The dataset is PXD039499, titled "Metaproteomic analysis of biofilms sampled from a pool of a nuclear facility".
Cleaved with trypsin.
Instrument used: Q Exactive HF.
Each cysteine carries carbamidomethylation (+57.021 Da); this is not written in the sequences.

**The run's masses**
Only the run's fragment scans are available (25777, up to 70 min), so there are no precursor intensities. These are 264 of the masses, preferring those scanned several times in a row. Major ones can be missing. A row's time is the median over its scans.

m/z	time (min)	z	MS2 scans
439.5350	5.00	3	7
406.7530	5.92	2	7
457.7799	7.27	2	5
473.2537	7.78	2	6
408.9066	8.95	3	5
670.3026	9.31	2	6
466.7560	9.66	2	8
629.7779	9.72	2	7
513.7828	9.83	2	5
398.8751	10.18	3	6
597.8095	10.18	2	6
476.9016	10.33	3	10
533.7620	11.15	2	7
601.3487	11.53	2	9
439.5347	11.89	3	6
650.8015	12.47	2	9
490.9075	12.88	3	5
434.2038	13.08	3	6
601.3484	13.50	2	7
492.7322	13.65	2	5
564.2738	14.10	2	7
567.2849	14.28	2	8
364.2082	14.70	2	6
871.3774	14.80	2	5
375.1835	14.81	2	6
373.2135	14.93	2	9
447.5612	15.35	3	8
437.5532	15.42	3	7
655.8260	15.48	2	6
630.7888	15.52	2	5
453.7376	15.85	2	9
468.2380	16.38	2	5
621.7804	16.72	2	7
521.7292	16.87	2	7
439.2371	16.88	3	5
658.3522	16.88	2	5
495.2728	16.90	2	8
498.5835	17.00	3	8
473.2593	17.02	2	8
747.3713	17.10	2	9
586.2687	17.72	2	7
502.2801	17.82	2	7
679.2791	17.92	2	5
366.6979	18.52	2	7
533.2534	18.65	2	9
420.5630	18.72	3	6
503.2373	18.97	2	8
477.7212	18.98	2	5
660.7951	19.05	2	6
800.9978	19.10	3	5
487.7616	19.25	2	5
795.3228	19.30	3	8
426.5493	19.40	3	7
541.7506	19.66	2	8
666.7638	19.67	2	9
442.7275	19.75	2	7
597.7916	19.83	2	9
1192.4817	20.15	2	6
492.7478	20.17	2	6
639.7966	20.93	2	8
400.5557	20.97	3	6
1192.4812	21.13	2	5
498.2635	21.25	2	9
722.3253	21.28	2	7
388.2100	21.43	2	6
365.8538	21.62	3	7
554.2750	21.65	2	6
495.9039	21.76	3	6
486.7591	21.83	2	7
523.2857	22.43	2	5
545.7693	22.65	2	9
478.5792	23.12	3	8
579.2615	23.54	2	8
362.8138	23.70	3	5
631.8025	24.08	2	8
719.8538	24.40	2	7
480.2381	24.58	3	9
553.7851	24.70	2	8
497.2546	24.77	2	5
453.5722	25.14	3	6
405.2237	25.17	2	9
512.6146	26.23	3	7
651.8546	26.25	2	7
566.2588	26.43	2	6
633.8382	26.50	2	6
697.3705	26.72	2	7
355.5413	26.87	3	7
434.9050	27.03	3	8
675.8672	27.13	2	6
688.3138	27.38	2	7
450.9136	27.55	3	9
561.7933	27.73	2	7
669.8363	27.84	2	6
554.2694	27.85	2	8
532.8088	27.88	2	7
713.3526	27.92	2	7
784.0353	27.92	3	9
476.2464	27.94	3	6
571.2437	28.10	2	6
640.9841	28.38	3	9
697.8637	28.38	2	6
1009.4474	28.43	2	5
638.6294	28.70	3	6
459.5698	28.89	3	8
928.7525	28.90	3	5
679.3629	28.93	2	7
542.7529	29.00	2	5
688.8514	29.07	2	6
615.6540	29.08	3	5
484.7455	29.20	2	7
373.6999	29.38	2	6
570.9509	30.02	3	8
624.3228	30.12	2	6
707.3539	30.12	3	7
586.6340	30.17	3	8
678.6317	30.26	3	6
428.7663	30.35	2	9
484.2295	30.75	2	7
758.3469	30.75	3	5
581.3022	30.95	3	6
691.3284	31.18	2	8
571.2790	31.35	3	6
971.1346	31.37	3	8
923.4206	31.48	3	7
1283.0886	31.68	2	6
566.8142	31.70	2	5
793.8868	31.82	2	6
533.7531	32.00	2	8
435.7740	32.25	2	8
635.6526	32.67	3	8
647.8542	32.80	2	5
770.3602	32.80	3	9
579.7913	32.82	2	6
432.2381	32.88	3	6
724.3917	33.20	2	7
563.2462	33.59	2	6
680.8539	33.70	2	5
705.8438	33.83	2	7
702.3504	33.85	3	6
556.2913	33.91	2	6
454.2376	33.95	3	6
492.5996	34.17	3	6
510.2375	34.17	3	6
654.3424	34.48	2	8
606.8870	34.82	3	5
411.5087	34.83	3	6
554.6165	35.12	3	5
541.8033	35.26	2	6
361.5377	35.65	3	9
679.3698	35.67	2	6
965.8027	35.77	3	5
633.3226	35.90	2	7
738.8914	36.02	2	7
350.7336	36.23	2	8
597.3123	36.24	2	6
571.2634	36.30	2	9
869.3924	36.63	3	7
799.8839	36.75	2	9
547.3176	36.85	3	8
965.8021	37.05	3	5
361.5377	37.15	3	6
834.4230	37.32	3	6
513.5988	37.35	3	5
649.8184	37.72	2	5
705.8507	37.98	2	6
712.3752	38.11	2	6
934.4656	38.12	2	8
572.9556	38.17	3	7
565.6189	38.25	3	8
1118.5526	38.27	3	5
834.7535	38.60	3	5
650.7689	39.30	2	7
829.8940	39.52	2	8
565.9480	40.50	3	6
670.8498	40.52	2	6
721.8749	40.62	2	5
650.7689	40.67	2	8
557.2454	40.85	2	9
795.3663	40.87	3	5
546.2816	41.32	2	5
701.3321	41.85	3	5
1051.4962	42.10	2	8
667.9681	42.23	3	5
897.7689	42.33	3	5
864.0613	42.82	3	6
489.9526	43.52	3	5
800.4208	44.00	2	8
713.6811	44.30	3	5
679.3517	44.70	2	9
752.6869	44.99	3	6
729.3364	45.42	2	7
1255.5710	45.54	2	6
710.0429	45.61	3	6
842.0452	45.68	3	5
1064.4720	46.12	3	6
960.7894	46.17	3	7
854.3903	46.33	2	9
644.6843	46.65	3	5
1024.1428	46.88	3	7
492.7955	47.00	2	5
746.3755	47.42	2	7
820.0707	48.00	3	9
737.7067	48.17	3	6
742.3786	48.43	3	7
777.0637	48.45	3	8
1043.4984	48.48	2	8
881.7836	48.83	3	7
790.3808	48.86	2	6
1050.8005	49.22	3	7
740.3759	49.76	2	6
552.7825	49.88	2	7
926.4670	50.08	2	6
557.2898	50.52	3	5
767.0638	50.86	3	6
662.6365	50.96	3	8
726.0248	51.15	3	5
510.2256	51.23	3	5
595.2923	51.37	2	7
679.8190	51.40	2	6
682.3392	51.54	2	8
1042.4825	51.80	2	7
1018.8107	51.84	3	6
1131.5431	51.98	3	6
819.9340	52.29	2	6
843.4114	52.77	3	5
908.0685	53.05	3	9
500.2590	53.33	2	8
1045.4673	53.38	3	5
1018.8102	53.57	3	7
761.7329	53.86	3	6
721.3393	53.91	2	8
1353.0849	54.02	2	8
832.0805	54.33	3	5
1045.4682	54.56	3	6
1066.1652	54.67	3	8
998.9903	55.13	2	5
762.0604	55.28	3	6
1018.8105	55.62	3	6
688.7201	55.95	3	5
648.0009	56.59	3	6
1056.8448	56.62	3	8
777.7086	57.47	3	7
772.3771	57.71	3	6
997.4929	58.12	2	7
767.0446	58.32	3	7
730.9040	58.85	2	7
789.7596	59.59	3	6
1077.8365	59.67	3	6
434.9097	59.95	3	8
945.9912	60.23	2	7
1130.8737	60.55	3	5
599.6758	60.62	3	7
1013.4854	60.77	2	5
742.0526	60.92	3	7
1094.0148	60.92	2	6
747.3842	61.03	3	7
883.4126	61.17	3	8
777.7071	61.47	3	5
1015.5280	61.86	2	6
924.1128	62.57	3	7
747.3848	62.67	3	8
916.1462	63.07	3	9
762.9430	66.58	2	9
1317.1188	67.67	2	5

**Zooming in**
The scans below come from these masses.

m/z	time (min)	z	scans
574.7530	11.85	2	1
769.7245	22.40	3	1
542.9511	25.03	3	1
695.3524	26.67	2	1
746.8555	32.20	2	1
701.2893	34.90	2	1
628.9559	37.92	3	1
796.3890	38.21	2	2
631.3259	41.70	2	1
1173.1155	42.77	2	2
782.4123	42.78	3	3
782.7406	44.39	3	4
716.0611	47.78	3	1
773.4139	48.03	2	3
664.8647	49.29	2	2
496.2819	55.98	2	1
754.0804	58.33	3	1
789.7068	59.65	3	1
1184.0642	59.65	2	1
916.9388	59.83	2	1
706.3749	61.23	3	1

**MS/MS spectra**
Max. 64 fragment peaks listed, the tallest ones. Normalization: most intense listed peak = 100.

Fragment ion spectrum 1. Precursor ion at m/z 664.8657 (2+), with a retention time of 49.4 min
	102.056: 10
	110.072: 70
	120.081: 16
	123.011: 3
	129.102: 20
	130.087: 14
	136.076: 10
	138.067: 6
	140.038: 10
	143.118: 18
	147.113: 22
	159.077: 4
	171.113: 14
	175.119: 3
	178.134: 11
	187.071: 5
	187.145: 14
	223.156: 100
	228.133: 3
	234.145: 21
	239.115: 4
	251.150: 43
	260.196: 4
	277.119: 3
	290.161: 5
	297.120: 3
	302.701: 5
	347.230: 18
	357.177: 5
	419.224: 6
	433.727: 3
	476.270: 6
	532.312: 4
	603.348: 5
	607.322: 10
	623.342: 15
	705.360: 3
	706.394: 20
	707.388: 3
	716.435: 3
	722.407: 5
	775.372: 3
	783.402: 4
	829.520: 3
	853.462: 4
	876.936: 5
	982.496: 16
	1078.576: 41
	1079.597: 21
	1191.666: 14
Assignments: 147.113 y1 | 234.145 y2 | 347.230 y3 | 476.270 y4 | 623.342 y5 | 722.407 y6 | 1078.576 y10 | 1191.666 y11 | 251.150 b2 | 607.322 b6 | 706.394 b7 | 853.462 b8 | 982.496 b9 | 129.102 y1-H2O | 130.087 y1-NH3 | 290.161 b3-H2O | 223.156 a2 | 143.118 internal-IG-CO | 159.077 internal-DA-CO | 171.113 internal-IG | 187.071 internal-DA | 277.119 internal-FE | 357.177 internal-IGDA | 102.056 immonium E | 110.072 immonium H | 120.081 immonium F
Ranked matches:
* HIGDALVFELSK (confidence 99%)

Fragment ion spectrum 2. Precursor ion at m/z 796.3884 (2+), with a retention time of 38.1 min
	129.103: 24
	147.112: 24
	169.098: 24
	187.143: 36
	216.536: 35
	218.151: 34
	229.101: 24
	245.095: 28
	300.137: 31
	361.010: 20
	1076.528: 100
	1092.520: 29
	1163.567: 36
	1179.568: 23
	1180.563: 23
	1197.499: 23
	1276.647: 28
Assignments: 147.112 y1 | 218.151 y2 | 1076.528 y10 | 1163.567 y11 | 1276.647 y12 | 245.095 b2 | 129.103 y1-H2O | 169.098 internal-PA
Ranked matches:
* M(ox)PALSPTMEEGTLAK (confidence 80%)
* MPALSPTM(ox)EEGTLAK (confidence 10%)
These differ only in where the modification sits.

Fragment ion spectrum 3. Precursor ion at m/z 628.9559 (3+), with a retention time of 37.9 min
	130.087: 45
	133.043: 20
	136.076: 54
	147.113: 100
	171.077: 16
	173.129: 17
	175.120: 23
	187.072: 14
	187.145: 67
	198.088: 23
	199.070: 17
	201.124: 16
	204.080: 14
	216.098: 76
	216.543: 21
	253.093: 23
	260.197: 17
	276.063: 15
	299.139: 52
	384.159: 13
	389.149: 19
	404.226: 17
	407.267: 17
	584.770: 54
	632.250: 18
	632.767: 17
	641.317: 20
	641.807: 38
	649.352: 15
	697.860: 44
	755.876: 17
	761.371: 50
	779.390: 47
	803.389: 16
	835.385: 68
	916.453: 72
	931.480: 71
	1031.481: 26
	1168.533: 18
Assignments: 147.113 y1 | 260.197 y2 | 407.267 y3 | 779.390 y7 | 916.453 y8 | 1031.481 y9 | 1168.533 y10 | 584.770 y10 2+ | 641.317 y11 2+ | 697.860 y12 2+ | 835.385 y14 2+ | 216.098 b2 | 130.087 y1-NH3 | 761.371 y7-H2O | 198.088 b2-H2O | 199.070 b2-NH3 | 187.072 internal-GE | 253.093 internal-HD | 276.063 internal-CD | 389.149 internal-CDL | 133.043 immonium C(cam)
Ranked matches:
* TNCDLLHDHGEADFLK (confidence 99%)

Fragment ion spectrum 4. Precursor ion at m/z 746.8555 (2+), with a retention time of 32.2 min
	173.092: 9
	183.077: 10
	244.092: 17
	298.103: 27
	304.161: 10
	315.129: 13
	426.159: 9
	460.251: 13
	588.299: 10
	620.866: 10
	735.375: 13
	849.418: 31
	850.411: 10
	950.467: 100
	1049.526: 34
Assignments: 304.161 y2 | 460.251 y4 | 735.375 y6 | 849.418 y7 | 950.467 y8 | 1049.526 y9 | 183.077 b2-H2O | 298.103 b3-H2O | 426.159 b4-H2O | 173.092 a2 | 244.092 internal-DQ | 315.129 internal-ADQ
Ranked matches:
* EADQVTNFQGVER (confidence 99%)

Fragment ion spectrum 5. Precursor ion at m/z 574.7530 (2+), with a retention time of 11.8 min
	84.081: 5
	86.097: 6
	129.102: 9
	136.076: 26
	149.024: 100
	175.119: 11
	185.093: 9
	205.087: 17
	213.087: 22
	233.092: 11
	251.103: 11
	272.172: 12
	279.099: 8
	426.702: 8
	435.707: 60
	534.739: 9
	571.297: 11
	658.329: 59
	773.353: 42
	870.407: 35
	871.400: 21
Assignments: 175.119 y1 | 272.172 y2 | 571.297 y5 | 658.329 y6 | 773.353 y7 | 870.407 y8 | 435.707 y8 2+ | 279.099 b2 | 426.702 y8-H2O 2+ | 251.103 a2 | 185.093 internal-DP-CO | 213.087 internal-DP | 136.076 immonium Y
Ranked matches:
* YDPDSGQNPR (confidence 99%)

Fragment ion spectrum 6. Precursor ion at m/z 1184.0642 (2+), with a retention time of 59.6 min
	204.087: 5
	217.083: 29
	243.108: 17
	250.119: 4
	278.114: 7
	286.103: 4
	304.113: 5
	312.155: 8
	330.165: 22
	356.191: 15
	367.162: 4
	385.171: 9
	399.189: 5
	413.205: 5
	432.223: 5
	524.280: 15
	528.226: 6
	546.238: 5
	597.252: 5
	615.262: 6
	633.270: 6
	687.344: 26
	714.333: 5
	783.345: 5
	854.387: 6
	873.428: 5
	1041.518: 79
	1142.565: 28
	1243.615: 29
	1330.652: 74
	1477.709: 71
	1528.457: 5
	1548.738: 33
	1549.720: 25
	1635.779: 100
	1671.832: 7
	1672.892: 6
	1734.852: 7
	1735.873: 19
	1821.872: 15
Assignments: 524.280 y4 | 687.344 y5 | 873.428 y6 | 1041.518 y8 | 1142.565 y9 | 1243.615 y10 | 1330.652 y11 | 1477.709 y12 | 1548.738 y13 | 1635.779 y14 | 1734.852 y15 | 1821.872 y16 | 217.083 b2 | 330.165 b3 | 546.238 b5 | 633.270 b6 | 312.155 b3-H2O | 413.205 b4-H2O | 528.226 b5-H2O | 615.262 b6-H2O | 714.333 b7-H2O | 286.103 internal-TDS-H2O | 304.113 internal-TDS
Ranked matches:
* SEITDSVSAFSTTPAWYTFTR (confidence 99%)

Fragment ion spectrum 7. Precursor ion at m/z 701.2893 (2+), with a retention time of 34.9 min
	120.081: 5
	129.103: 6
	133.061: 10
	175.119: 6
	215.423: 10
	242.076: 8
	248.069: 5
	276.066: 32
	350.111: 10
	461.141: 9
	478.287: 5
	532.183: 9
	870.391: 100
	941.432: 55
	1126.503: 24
Assignments: 175.119 y1 | 870.391 y7 | 941.432 y8 | 1126.503 y10 | 276.066 b2 | 461.141 b4 | 532.183 b5 | 248.069 a2 | 120.081 immonium F
Ranked matches:
* DCGQAPAYFGCR (confidence 90%)

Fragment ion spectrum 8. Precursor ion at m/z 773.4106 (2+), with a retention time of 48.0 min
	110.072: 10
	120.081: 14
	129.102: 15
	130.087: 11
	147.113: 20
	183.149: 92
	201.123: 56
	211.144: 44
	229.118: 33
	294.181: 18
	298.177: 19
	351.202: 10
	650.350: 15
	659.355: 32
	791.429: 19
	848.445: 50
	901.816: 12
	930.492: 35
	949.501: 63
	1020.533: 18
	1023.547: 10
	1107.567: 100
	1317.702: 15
Assignments: 147.113 y1 | 294.181 y2 | 791.429 y7 | 848.445 y8 | 949.501 y9 | 1020.533 y10 | 1107.567 y11 | 1317.702 y13 | 659.355 y13 2+ | 229.118 b2 | 129.102 y1-H2O | 130.087 y1-NH3 | 650.350 y13-H2O 2+ | 201.123 a2 | 298.177 a3 | 183.149 internal-PL-CO | 211.144 internal-PL | 120.081 immonium F
Ranked matches:
* VEPLSATGPASIEFK (confidence 99%)

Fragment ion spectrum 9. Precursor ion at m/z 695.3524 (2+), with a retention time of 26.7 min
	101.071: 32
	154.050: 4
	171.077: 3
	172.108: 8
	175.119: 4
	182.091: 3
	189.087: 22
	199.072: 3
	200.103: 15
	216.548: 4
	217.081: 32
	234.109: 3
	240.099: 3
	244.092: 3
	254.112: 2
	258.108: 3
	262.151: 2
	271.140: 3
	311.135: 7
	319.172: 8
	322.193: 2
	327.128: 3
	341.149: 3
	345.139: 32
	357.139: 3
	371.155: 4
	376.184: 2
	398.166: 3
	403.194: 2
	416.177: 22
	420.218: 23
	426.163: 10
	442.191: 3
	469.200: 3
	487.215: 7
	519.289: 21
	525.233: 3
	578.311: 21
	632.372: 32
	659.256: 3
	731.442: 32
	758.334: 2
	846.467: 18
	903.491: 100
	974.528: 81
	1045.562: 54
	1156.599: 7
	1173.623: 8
Assignments: 175.119 y1 | 262.151 y2 | 319.172 y3 | 420.218 y4 | 519.289 y5 | 632.372 y6 | 731.442 y7 | 846.467 y8 | 903.491 y9 | 974.528 y10 | 1045.562 y11 | 1173.623 y12 | 217.081 b2 | 345.139 b3 | 416.177 b4 | 487.215 b5 | 659.256 b7 | 758.334 b8 | 403.194 y4-NH3 | 1156.599 y12-NH3 | 578.311 y12-H2O 2+ | 199.072 b2-H2O | 327.128 b3-H2O | 398.166 b4-H2O | 469.200 b5-H2O | 189.087 a2 | 172.108 internal-QA-CO | 200.103 internal-QA | 240.099 internal-EQ-H2O | 244.092 internal-AGD | 258.108 internal-EQ | 271.140 internal-QAA | 101.071 immonium Q
Ranked matches:
* SEQAAGDVIVTGSR (confidence 99%)

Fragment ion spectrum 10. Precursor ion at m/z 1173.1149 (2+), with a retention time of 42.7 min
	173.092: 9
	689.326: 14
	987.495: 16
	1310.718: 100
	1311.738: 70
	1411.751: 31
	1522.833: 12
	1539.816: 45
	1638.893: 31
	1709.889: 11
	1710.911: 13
Assignments: 987.495 y9 | 1310.718 y12 | 1411.751 y13 | 1539.816 y14 | 1638.893 y15 | 173.092 b2 | 689.326 b8-H2O
Ranked matches:
* TAAYAGTAVQTPILTNGQVQNAR (confidence 90%)

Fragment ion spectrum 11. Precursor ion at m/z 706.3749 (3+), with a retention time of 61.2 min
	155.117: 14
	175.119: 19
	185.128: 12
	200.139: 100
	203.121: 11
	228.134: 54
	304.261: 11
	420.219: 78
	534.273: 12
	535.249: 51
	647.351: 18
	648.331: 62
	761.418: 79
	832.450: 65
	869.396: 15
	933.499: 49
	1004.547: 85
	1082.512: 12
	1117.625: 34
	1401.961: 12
Assignments: 175.119 y1 | 420.219 y4 | 535.249 y5 | 648.331 y6 | 761.418 y7 | 832.450 y8 | 933.499 y9 | 1004.547 y10 | 1117.625 y11 | 228.134 b2 | 869.396 b9-H2O | 200.139 a2 | 185.128 internal-IA
Ranked matches:
* NIEEGGSLSIIATALIDTGSR (confidence 99%)

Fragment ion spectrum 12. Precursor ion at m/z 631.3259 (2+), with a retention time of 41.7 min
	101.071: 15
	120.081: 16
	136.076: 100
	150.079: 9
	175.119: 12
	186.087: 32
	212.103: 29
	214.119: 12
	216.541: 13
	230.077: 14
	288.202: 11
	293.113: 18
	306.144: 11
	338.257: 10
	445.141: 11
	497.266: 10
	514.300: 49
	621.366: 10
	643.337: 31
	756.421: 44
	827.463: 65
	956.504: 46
Assignments: 175.119 y1 | 288.202 y2 | 514.300 y4 | 643.337 y5 | 756.421 y6 | 827.463 y7 | 956.504 y8 | 306.144 b3 | 497.266 y4-NH3 | 293.113 internal-YE | 136.076 immonium Y
Ranked matches:
* AAYEALEPELR (confidence 99%)

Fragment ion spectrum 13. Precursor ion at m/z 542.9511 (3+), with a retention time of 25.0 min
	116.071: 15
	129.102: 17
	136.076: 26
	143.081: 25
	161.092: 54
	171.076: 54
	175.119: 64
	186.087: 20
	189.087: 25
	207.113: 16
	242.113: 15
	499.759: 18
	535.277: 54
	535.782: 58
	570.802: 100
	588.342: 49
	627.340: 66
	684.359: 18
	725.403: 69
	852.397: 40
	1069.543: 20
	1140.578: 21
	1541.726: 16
Assignments: 175.119 y1 | 588.342 y5 | 725.403 y6 | 499.759 y8 2+ | 1069.543 y9 | 535.277 y9 2+ | 1140.578 y10 | 570.802 y10 2+ | 627.340 y11 2+ | 684.359 y12 2+ | 189.087 b2 | 171.076 b2-H2O | 242.113 b3-H2O | 161.092 a2 | 143.081 internal-AA | 186.087 internal-AN | 535.782 y9 2+ 13C
Ranked matches:
* TSANLAACIHAVKDR (confidence 99%)

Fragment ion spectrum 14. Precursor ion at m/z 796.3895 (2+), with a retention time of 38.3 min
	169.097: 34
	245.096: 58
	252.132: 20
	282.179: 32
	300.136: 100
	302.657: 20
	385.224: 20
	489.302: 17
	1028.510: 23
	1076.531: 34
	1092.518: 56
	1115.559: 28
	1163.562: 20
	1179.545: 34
Assignments: 489.302 y5 | 1076.531 y10 | 1163.562 y11 | 245.096 b2 | 252.132 b3-CH4SO | 282.179 internal-PAL
Ranked matches:
* M(ox)PALSPTMEEGTLAK (confidence 55%)
* MPALSPTM(ox)EEGTLAK (confidence 35%)
These differ only in where the modification sits.

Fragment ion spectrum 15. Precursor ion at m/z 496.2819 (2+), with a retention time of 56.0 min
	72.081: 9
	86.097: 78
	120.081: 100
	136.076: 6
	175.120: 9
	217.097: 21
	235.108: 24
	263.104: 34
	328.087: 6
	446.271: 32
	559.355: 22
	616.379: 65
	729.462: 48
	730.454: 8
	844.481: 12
Assignments: 175.120 y1 | 446.271 y4 | 559.355 y5 | 616.379 y6 | 729.462 y7 | 844.481 y8 | 263.104 b2 | 235.108 a2 | 86.097 immonium L/I | 120.081 immonium F
Ranked matches:
* FDLGLTLGR (confidence 99%)

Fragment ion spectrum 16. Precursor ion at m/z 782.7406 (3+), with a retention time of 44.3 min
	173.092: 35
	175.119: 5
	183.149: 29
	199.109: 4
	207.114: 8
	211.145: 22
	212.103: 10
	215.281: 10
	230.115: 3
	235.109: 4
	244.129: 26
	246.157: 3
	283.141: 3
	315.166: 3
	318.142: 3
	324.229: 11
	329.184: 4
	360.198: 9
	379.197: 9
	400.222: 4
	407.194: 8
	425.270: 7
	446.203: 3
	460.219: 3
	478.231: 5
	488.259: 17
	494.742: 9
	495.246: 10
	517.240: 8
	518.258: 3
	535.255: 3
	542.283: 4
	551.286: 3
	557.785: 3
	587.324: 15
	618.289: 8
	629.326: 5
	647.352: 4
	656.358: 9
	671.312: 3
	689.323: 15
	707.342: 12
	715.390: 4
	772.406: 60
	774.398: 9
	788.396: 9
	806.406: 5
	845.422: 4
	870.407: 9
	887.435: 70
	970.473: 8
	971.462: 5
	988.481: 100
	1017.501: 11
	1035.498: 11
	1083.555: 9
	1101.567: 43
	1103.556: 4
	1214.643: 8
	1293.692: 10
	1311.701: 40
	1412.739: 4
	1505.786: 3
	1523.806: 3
Against scan 10, the neutral mass is about 0.98 Da heavier. Shared peaks include scan 10's b2. Shifted by that mass: scan 10's y9 to 988.481, y12 to 1311.701, y13 to 1412.739.
Assignments: 175.119 y1 | 246.157 y2 | 360.198 y3 | 488.259 y4 | 587.324 y5 | 715.390 y6 | 772.406 y7 | 887.435 y8 | 988.481 y9 | 494.742 y9 2+ | 1101.567 y10 | 551.286 y10 2+ | 1214.643 y11 | 1311.701 y12 | 656.358 y12 2+ | 1412.739 y13 | 173.092 b2 | 244.129 b3 | 407.194 b4 | 478.231 b5 | 535.255 b6 | 707.342 b8 | 806.406 b9 | 1035.498 b11 | 870.407 y8-NH3 | 970.473 y9-H2O | 971.462 y9-NH3 | 1083.555 y10-H2O | 542.283 y10-H2O 2+ | 1293.692 y12-H2O | 647.352 y12-H2O 2+ | 460.219 b5-H2O | 517.240 b6-H2O | 618.289 b7-H2O | 689.323 b8-H2O | 788.396 b9-H2O | 1017.501 b11-H2O | 379.197 a4 | 183.149 internal-PI-CO | 199.109 internal-TP | 207.114 internal-AY-CO | 211.145 internal-PI | 212.103 internal-QT-H2O | 230.115 internal-QT | 235.109 internal-AY | 324.229 internal-PIL | 329.184 internal-VQT | 400.222 internal-TAVQ | 495.246 y9 2+ 13C
Ranked matches:
* TAAYAGTAVQTPILTN(deam)GQVQNAR (confidence 99%)

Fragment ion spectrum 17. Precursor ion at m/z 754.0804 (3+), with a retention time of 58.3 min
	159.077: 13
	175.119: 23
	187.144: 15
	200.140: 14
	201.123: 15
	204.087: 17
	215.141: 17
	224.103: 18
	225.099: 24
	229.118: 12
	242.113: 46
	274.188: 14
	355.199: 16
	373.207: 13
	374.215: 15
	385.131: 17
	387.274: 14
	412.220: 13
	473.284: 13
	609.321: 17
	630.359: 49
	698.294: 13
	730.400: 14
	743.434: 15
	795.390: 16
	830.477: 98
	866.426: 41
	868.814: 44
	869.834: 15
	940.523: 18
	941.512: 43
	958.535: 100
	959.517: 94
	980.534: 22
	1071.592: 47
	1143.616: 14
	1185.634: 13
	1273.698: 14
Assignments: 175.119 y1 | 274.188 y2 | 387.274 y3 | 630.359 y5 | 743.434 y6 | 830.477 y7 | 958.535 y8 | 159.077 b2 | 373.207 b4 | 940.523 y8-H2O | 941.512 y8-NH3 | 242.113 b3-H2O | 355.199 b4-H2O | 187.144 internal-TI-CO | 201.123 internal-SI | 215.141 internal-TI | 229.118 internal-N(deam)I
Ranked matches:
* GTTILGIGTTASN(deam)IQSIQDIVR picked at isotope +1 (confidence 85%)
* GTTILGIGTTASNIQSIQDIVR picked at isotope +2 (confidence 5%)
A deamidated peptide is hard to tell from a heavier isotope of the unmodified one.

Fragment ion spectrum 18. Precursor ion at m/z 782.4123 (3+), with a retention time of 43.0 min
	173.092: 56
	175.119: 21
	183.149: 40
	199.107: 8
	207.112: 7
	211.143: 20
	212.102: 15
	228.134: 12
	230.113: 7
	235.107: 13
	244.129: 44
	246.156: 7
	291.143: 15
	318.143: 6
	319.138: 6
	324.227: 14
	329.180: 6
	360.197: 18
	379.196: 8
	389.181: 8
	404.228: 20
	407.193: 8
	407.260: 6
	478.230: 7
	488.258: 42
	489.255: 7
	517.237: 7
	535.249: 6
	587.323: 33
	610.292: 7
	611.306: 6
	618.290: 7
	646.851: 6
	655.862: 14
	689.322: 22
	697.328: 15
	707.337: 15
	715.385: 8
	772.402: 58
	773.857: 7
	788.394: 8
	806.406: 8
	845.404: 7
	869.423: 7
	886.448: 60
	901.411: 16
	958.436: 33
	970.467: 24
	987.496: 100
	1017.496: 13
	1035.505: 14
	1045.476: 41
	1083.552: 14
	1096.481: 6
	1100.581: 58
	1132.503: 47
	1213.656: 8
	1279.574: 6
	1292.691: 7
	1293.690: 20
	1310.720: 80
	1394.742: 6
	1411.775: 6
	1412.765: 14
The same neutral mass as scan 10, in a different charge state and at about the same time. Recurring here: scan 10's b2, y9, y12 and y13.
Assignments: 175.119 y1 | 246.156 y2 | 360.197 y3 | 488.258 y4 | 587.323 y5 | 715.385 y6 | 772.402 y7 | 886.448 y8 | 987.496 y9 | 1100.581 y10 | 1213.656 y11 | 1310.720 y12 | 655.862 y12 2+ | 1411.775 y13 | 173.092 b2 | 244.129 b3 | 407.193 b4 | 478.230 b5 | 535.249 b6 | 707.337 b8 | 806.406 b9 | 1035.505 b11 | 869.423 y8-NH3 | 970.467 y9-NH3 | 1083.552 y10-NH3 | 1293.690 y12-NH3 | 646.851 y12-H2O 2+ | 1394.742 y13-NH3 | 389.181 b4-H2O | 517.237 b6-H2O | 618.290 b7-H2O | 689.322 b8-H2O | 788.394 b9-H2O | 1017.496 b11-H2O | 379.196 a4 | 183.149 internal-PI-CO | 199.107 internal-TP | 207.112 internal-AY-CO | 211.143 internal-PI | 212.102 internal-QT-H2O | 228.134 internal-VQ | 230.113 internal-QT | 235.107 internal-AY | 324.227 internal-PIL | 329.180 internal-VQT
Ranked matches:
* TAAYAGTAVQTPILTNGQVQNAR (confidence 99%)

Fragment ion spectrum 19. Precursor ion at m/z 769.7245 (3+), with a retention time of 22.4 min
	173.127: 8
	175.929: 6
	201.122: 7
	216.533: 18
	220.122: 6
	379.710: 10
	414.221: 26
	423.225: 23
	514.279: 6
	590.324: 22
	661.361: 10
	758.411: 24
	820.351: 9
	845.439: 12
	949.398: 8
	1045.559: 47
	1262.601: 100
Assignments: -
Ranked matches: no confident match

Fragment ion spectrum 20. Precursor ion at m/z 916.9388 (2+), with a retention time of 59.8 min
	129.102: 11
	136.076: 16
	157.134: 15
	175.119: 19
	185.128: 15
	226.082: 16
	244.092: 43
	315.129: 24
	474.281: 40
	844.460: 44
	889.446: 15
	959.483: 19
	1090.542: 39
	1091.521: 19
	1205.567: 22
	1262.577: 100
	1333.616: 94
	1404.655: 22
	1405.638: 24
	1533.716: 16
Assignments: 175.119 y1 | 474.281 y3 | 844.460 y7 | 959.483 y8 | 1090.542 y9 | 1205.567 y10 | 1262.577 y11 | 1333.616 y12 | 1404.655 y13 | 1533.716 y14 | 185.128 b2 | 157.134 a2 | 226.082 internal-NE-H2O | 244.092 internal-NE | 315.129 internal-NEA
Ranked matches:
* ALNEAAGDMDAALDWLR picked at isotope +1 (confidence 99%)

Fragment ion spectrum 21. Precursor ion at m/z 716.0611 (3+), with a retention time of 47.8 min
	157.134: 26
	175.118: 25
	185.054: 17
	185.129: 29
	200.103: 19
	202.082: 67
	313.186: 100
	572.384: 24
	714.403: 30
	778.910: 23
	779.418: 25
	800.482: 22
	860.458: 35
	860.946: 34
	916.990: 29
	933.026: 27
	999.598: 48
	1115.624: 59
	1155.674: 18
Assignments: 572.384 y5 | 999.598 y9 | 1155.674 y11 | 714.403 y14 2+ | 778.910 y15 2+ | 860.458 y16 2+ | 916.990 y17 2+ | 185.129 b2 | 313.186 b3 | 157.134 a2 | 200.103 internal-AQ | 779.418 y15 2+ 13C
Ranked matches:
* IAQIYEGTNGVQALDLVGRK picked at isotope +1 (confidence 90%)

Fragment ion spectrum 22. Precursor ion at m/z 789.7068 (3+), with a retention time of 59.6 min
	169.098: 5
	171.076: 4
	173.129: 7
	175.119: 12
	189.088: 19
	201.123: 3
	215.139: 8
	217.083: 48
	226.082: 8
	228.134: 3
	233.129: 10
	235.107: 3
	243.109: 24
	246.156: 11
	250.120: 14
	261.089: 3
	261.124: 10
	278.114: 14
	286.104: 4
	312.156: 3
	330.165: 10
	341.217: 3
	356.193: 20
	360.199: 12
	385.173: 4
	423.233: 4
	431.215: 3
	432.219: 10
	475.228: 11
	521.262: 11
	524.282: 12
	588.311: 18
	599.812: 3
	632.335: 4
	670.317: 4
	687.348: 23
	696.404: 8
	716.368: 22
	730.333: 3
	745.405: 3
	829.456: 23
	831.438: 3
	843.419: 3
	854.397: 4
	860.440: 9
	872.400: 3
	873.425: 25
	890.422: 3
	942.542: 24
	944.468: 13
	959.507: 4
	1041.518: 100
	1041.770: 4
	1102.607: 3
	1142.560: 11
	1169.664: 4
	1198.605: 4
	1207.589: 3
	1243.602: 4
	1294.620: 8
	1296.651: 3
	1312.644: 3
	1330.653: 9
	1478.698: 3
The same neutral mass as scan 6, in a different charge state and at about the same time. Recurring here: that scan's b3, y4, y5, y6, y8, y9, y10 and y11.
Assignments: 175.119 y1 | 423.233 y3 | 524.282 y4 | 687.348 y5 | 873.425 y6 | 944.468 y7 | 1041.518 y8 | 521.262 y8 2+ | 1142.560 y9 | 1243.602 y10 | 1330.653 y11 | 217.083 b2 | 330.165 b3 | 431.215 b4 | 890.422 b9 | 670.317 y5-NH3 | 1312.644 y11-H2O | 312.156 b3-H2O | 872.400 b9-H2O | 189.088 a2 | 169.098 internal-PA | 215.139 internal-IT | 235.107 internal-FS
Ranked matches:
* SEITDSVSAFSTTPAWYTFTR (confidence 99%)
Likely co-fragmented peptide: NQILNLTTDNANILLQIDNAR, 3+, precursor 789.76. Ions: 243.109 b2 | 246.156 y2 | 356.193 b3 | 360.199 y3 | 475.228 y4 | 588.311 y5 | 696.404 b6 | 716.368 y6 | 829.456 y7 | 942.542 y8 | 1169.664 y10 | 1198.605 b11

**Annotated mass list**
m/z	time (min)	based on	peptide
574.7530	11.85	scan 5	YDPDSGQNPR
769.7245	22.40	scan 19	unknown
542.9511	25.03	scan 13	TSANLAACIHAVKDR
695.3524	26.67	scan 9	SEQAAGDVIVTGSR
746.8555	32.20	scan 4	EADQVTNFQGVER
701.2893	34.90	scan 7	DCGQAPAYFGCR
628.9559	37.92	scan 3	TNCDLLHDHGEADFLK
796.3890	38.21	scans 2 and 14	M(ox)PALSPTMEEGTLAK (site uncertain)
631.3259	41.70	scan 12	AAYEALEPELR
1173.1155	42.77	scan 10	TAAYAGTAVQTPILTNGQVQNAR
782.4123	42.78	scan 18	TAAYAGTAVQTPILTNGQVQNAR
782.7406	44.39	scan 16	TAAYAGTAVQTPILTN(deam)GQVQNAR
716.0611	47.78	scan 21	IAQIYEGTNGVQALDLVGRK picked at isotope +1
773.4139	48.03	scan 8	VEPLSATGPASIEFK
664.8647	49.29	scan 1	HIGDALVFELSK
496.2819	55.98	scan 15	FDLGLTLGR
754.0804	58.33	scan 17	GTTILGIGTTASN(deam)IQSIQDIVR picked at isotope +1
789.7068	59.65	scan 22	SEITDSVSAFSTTPAWYTFTR
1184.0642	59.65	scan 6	SEITDSVSAFSTTPAWYTFTR
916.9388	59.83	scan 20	ALNEAAGDMDAALDWLR picked at isotope +1
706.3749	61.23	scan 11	NIEEGGSLSIIATALIDTGSR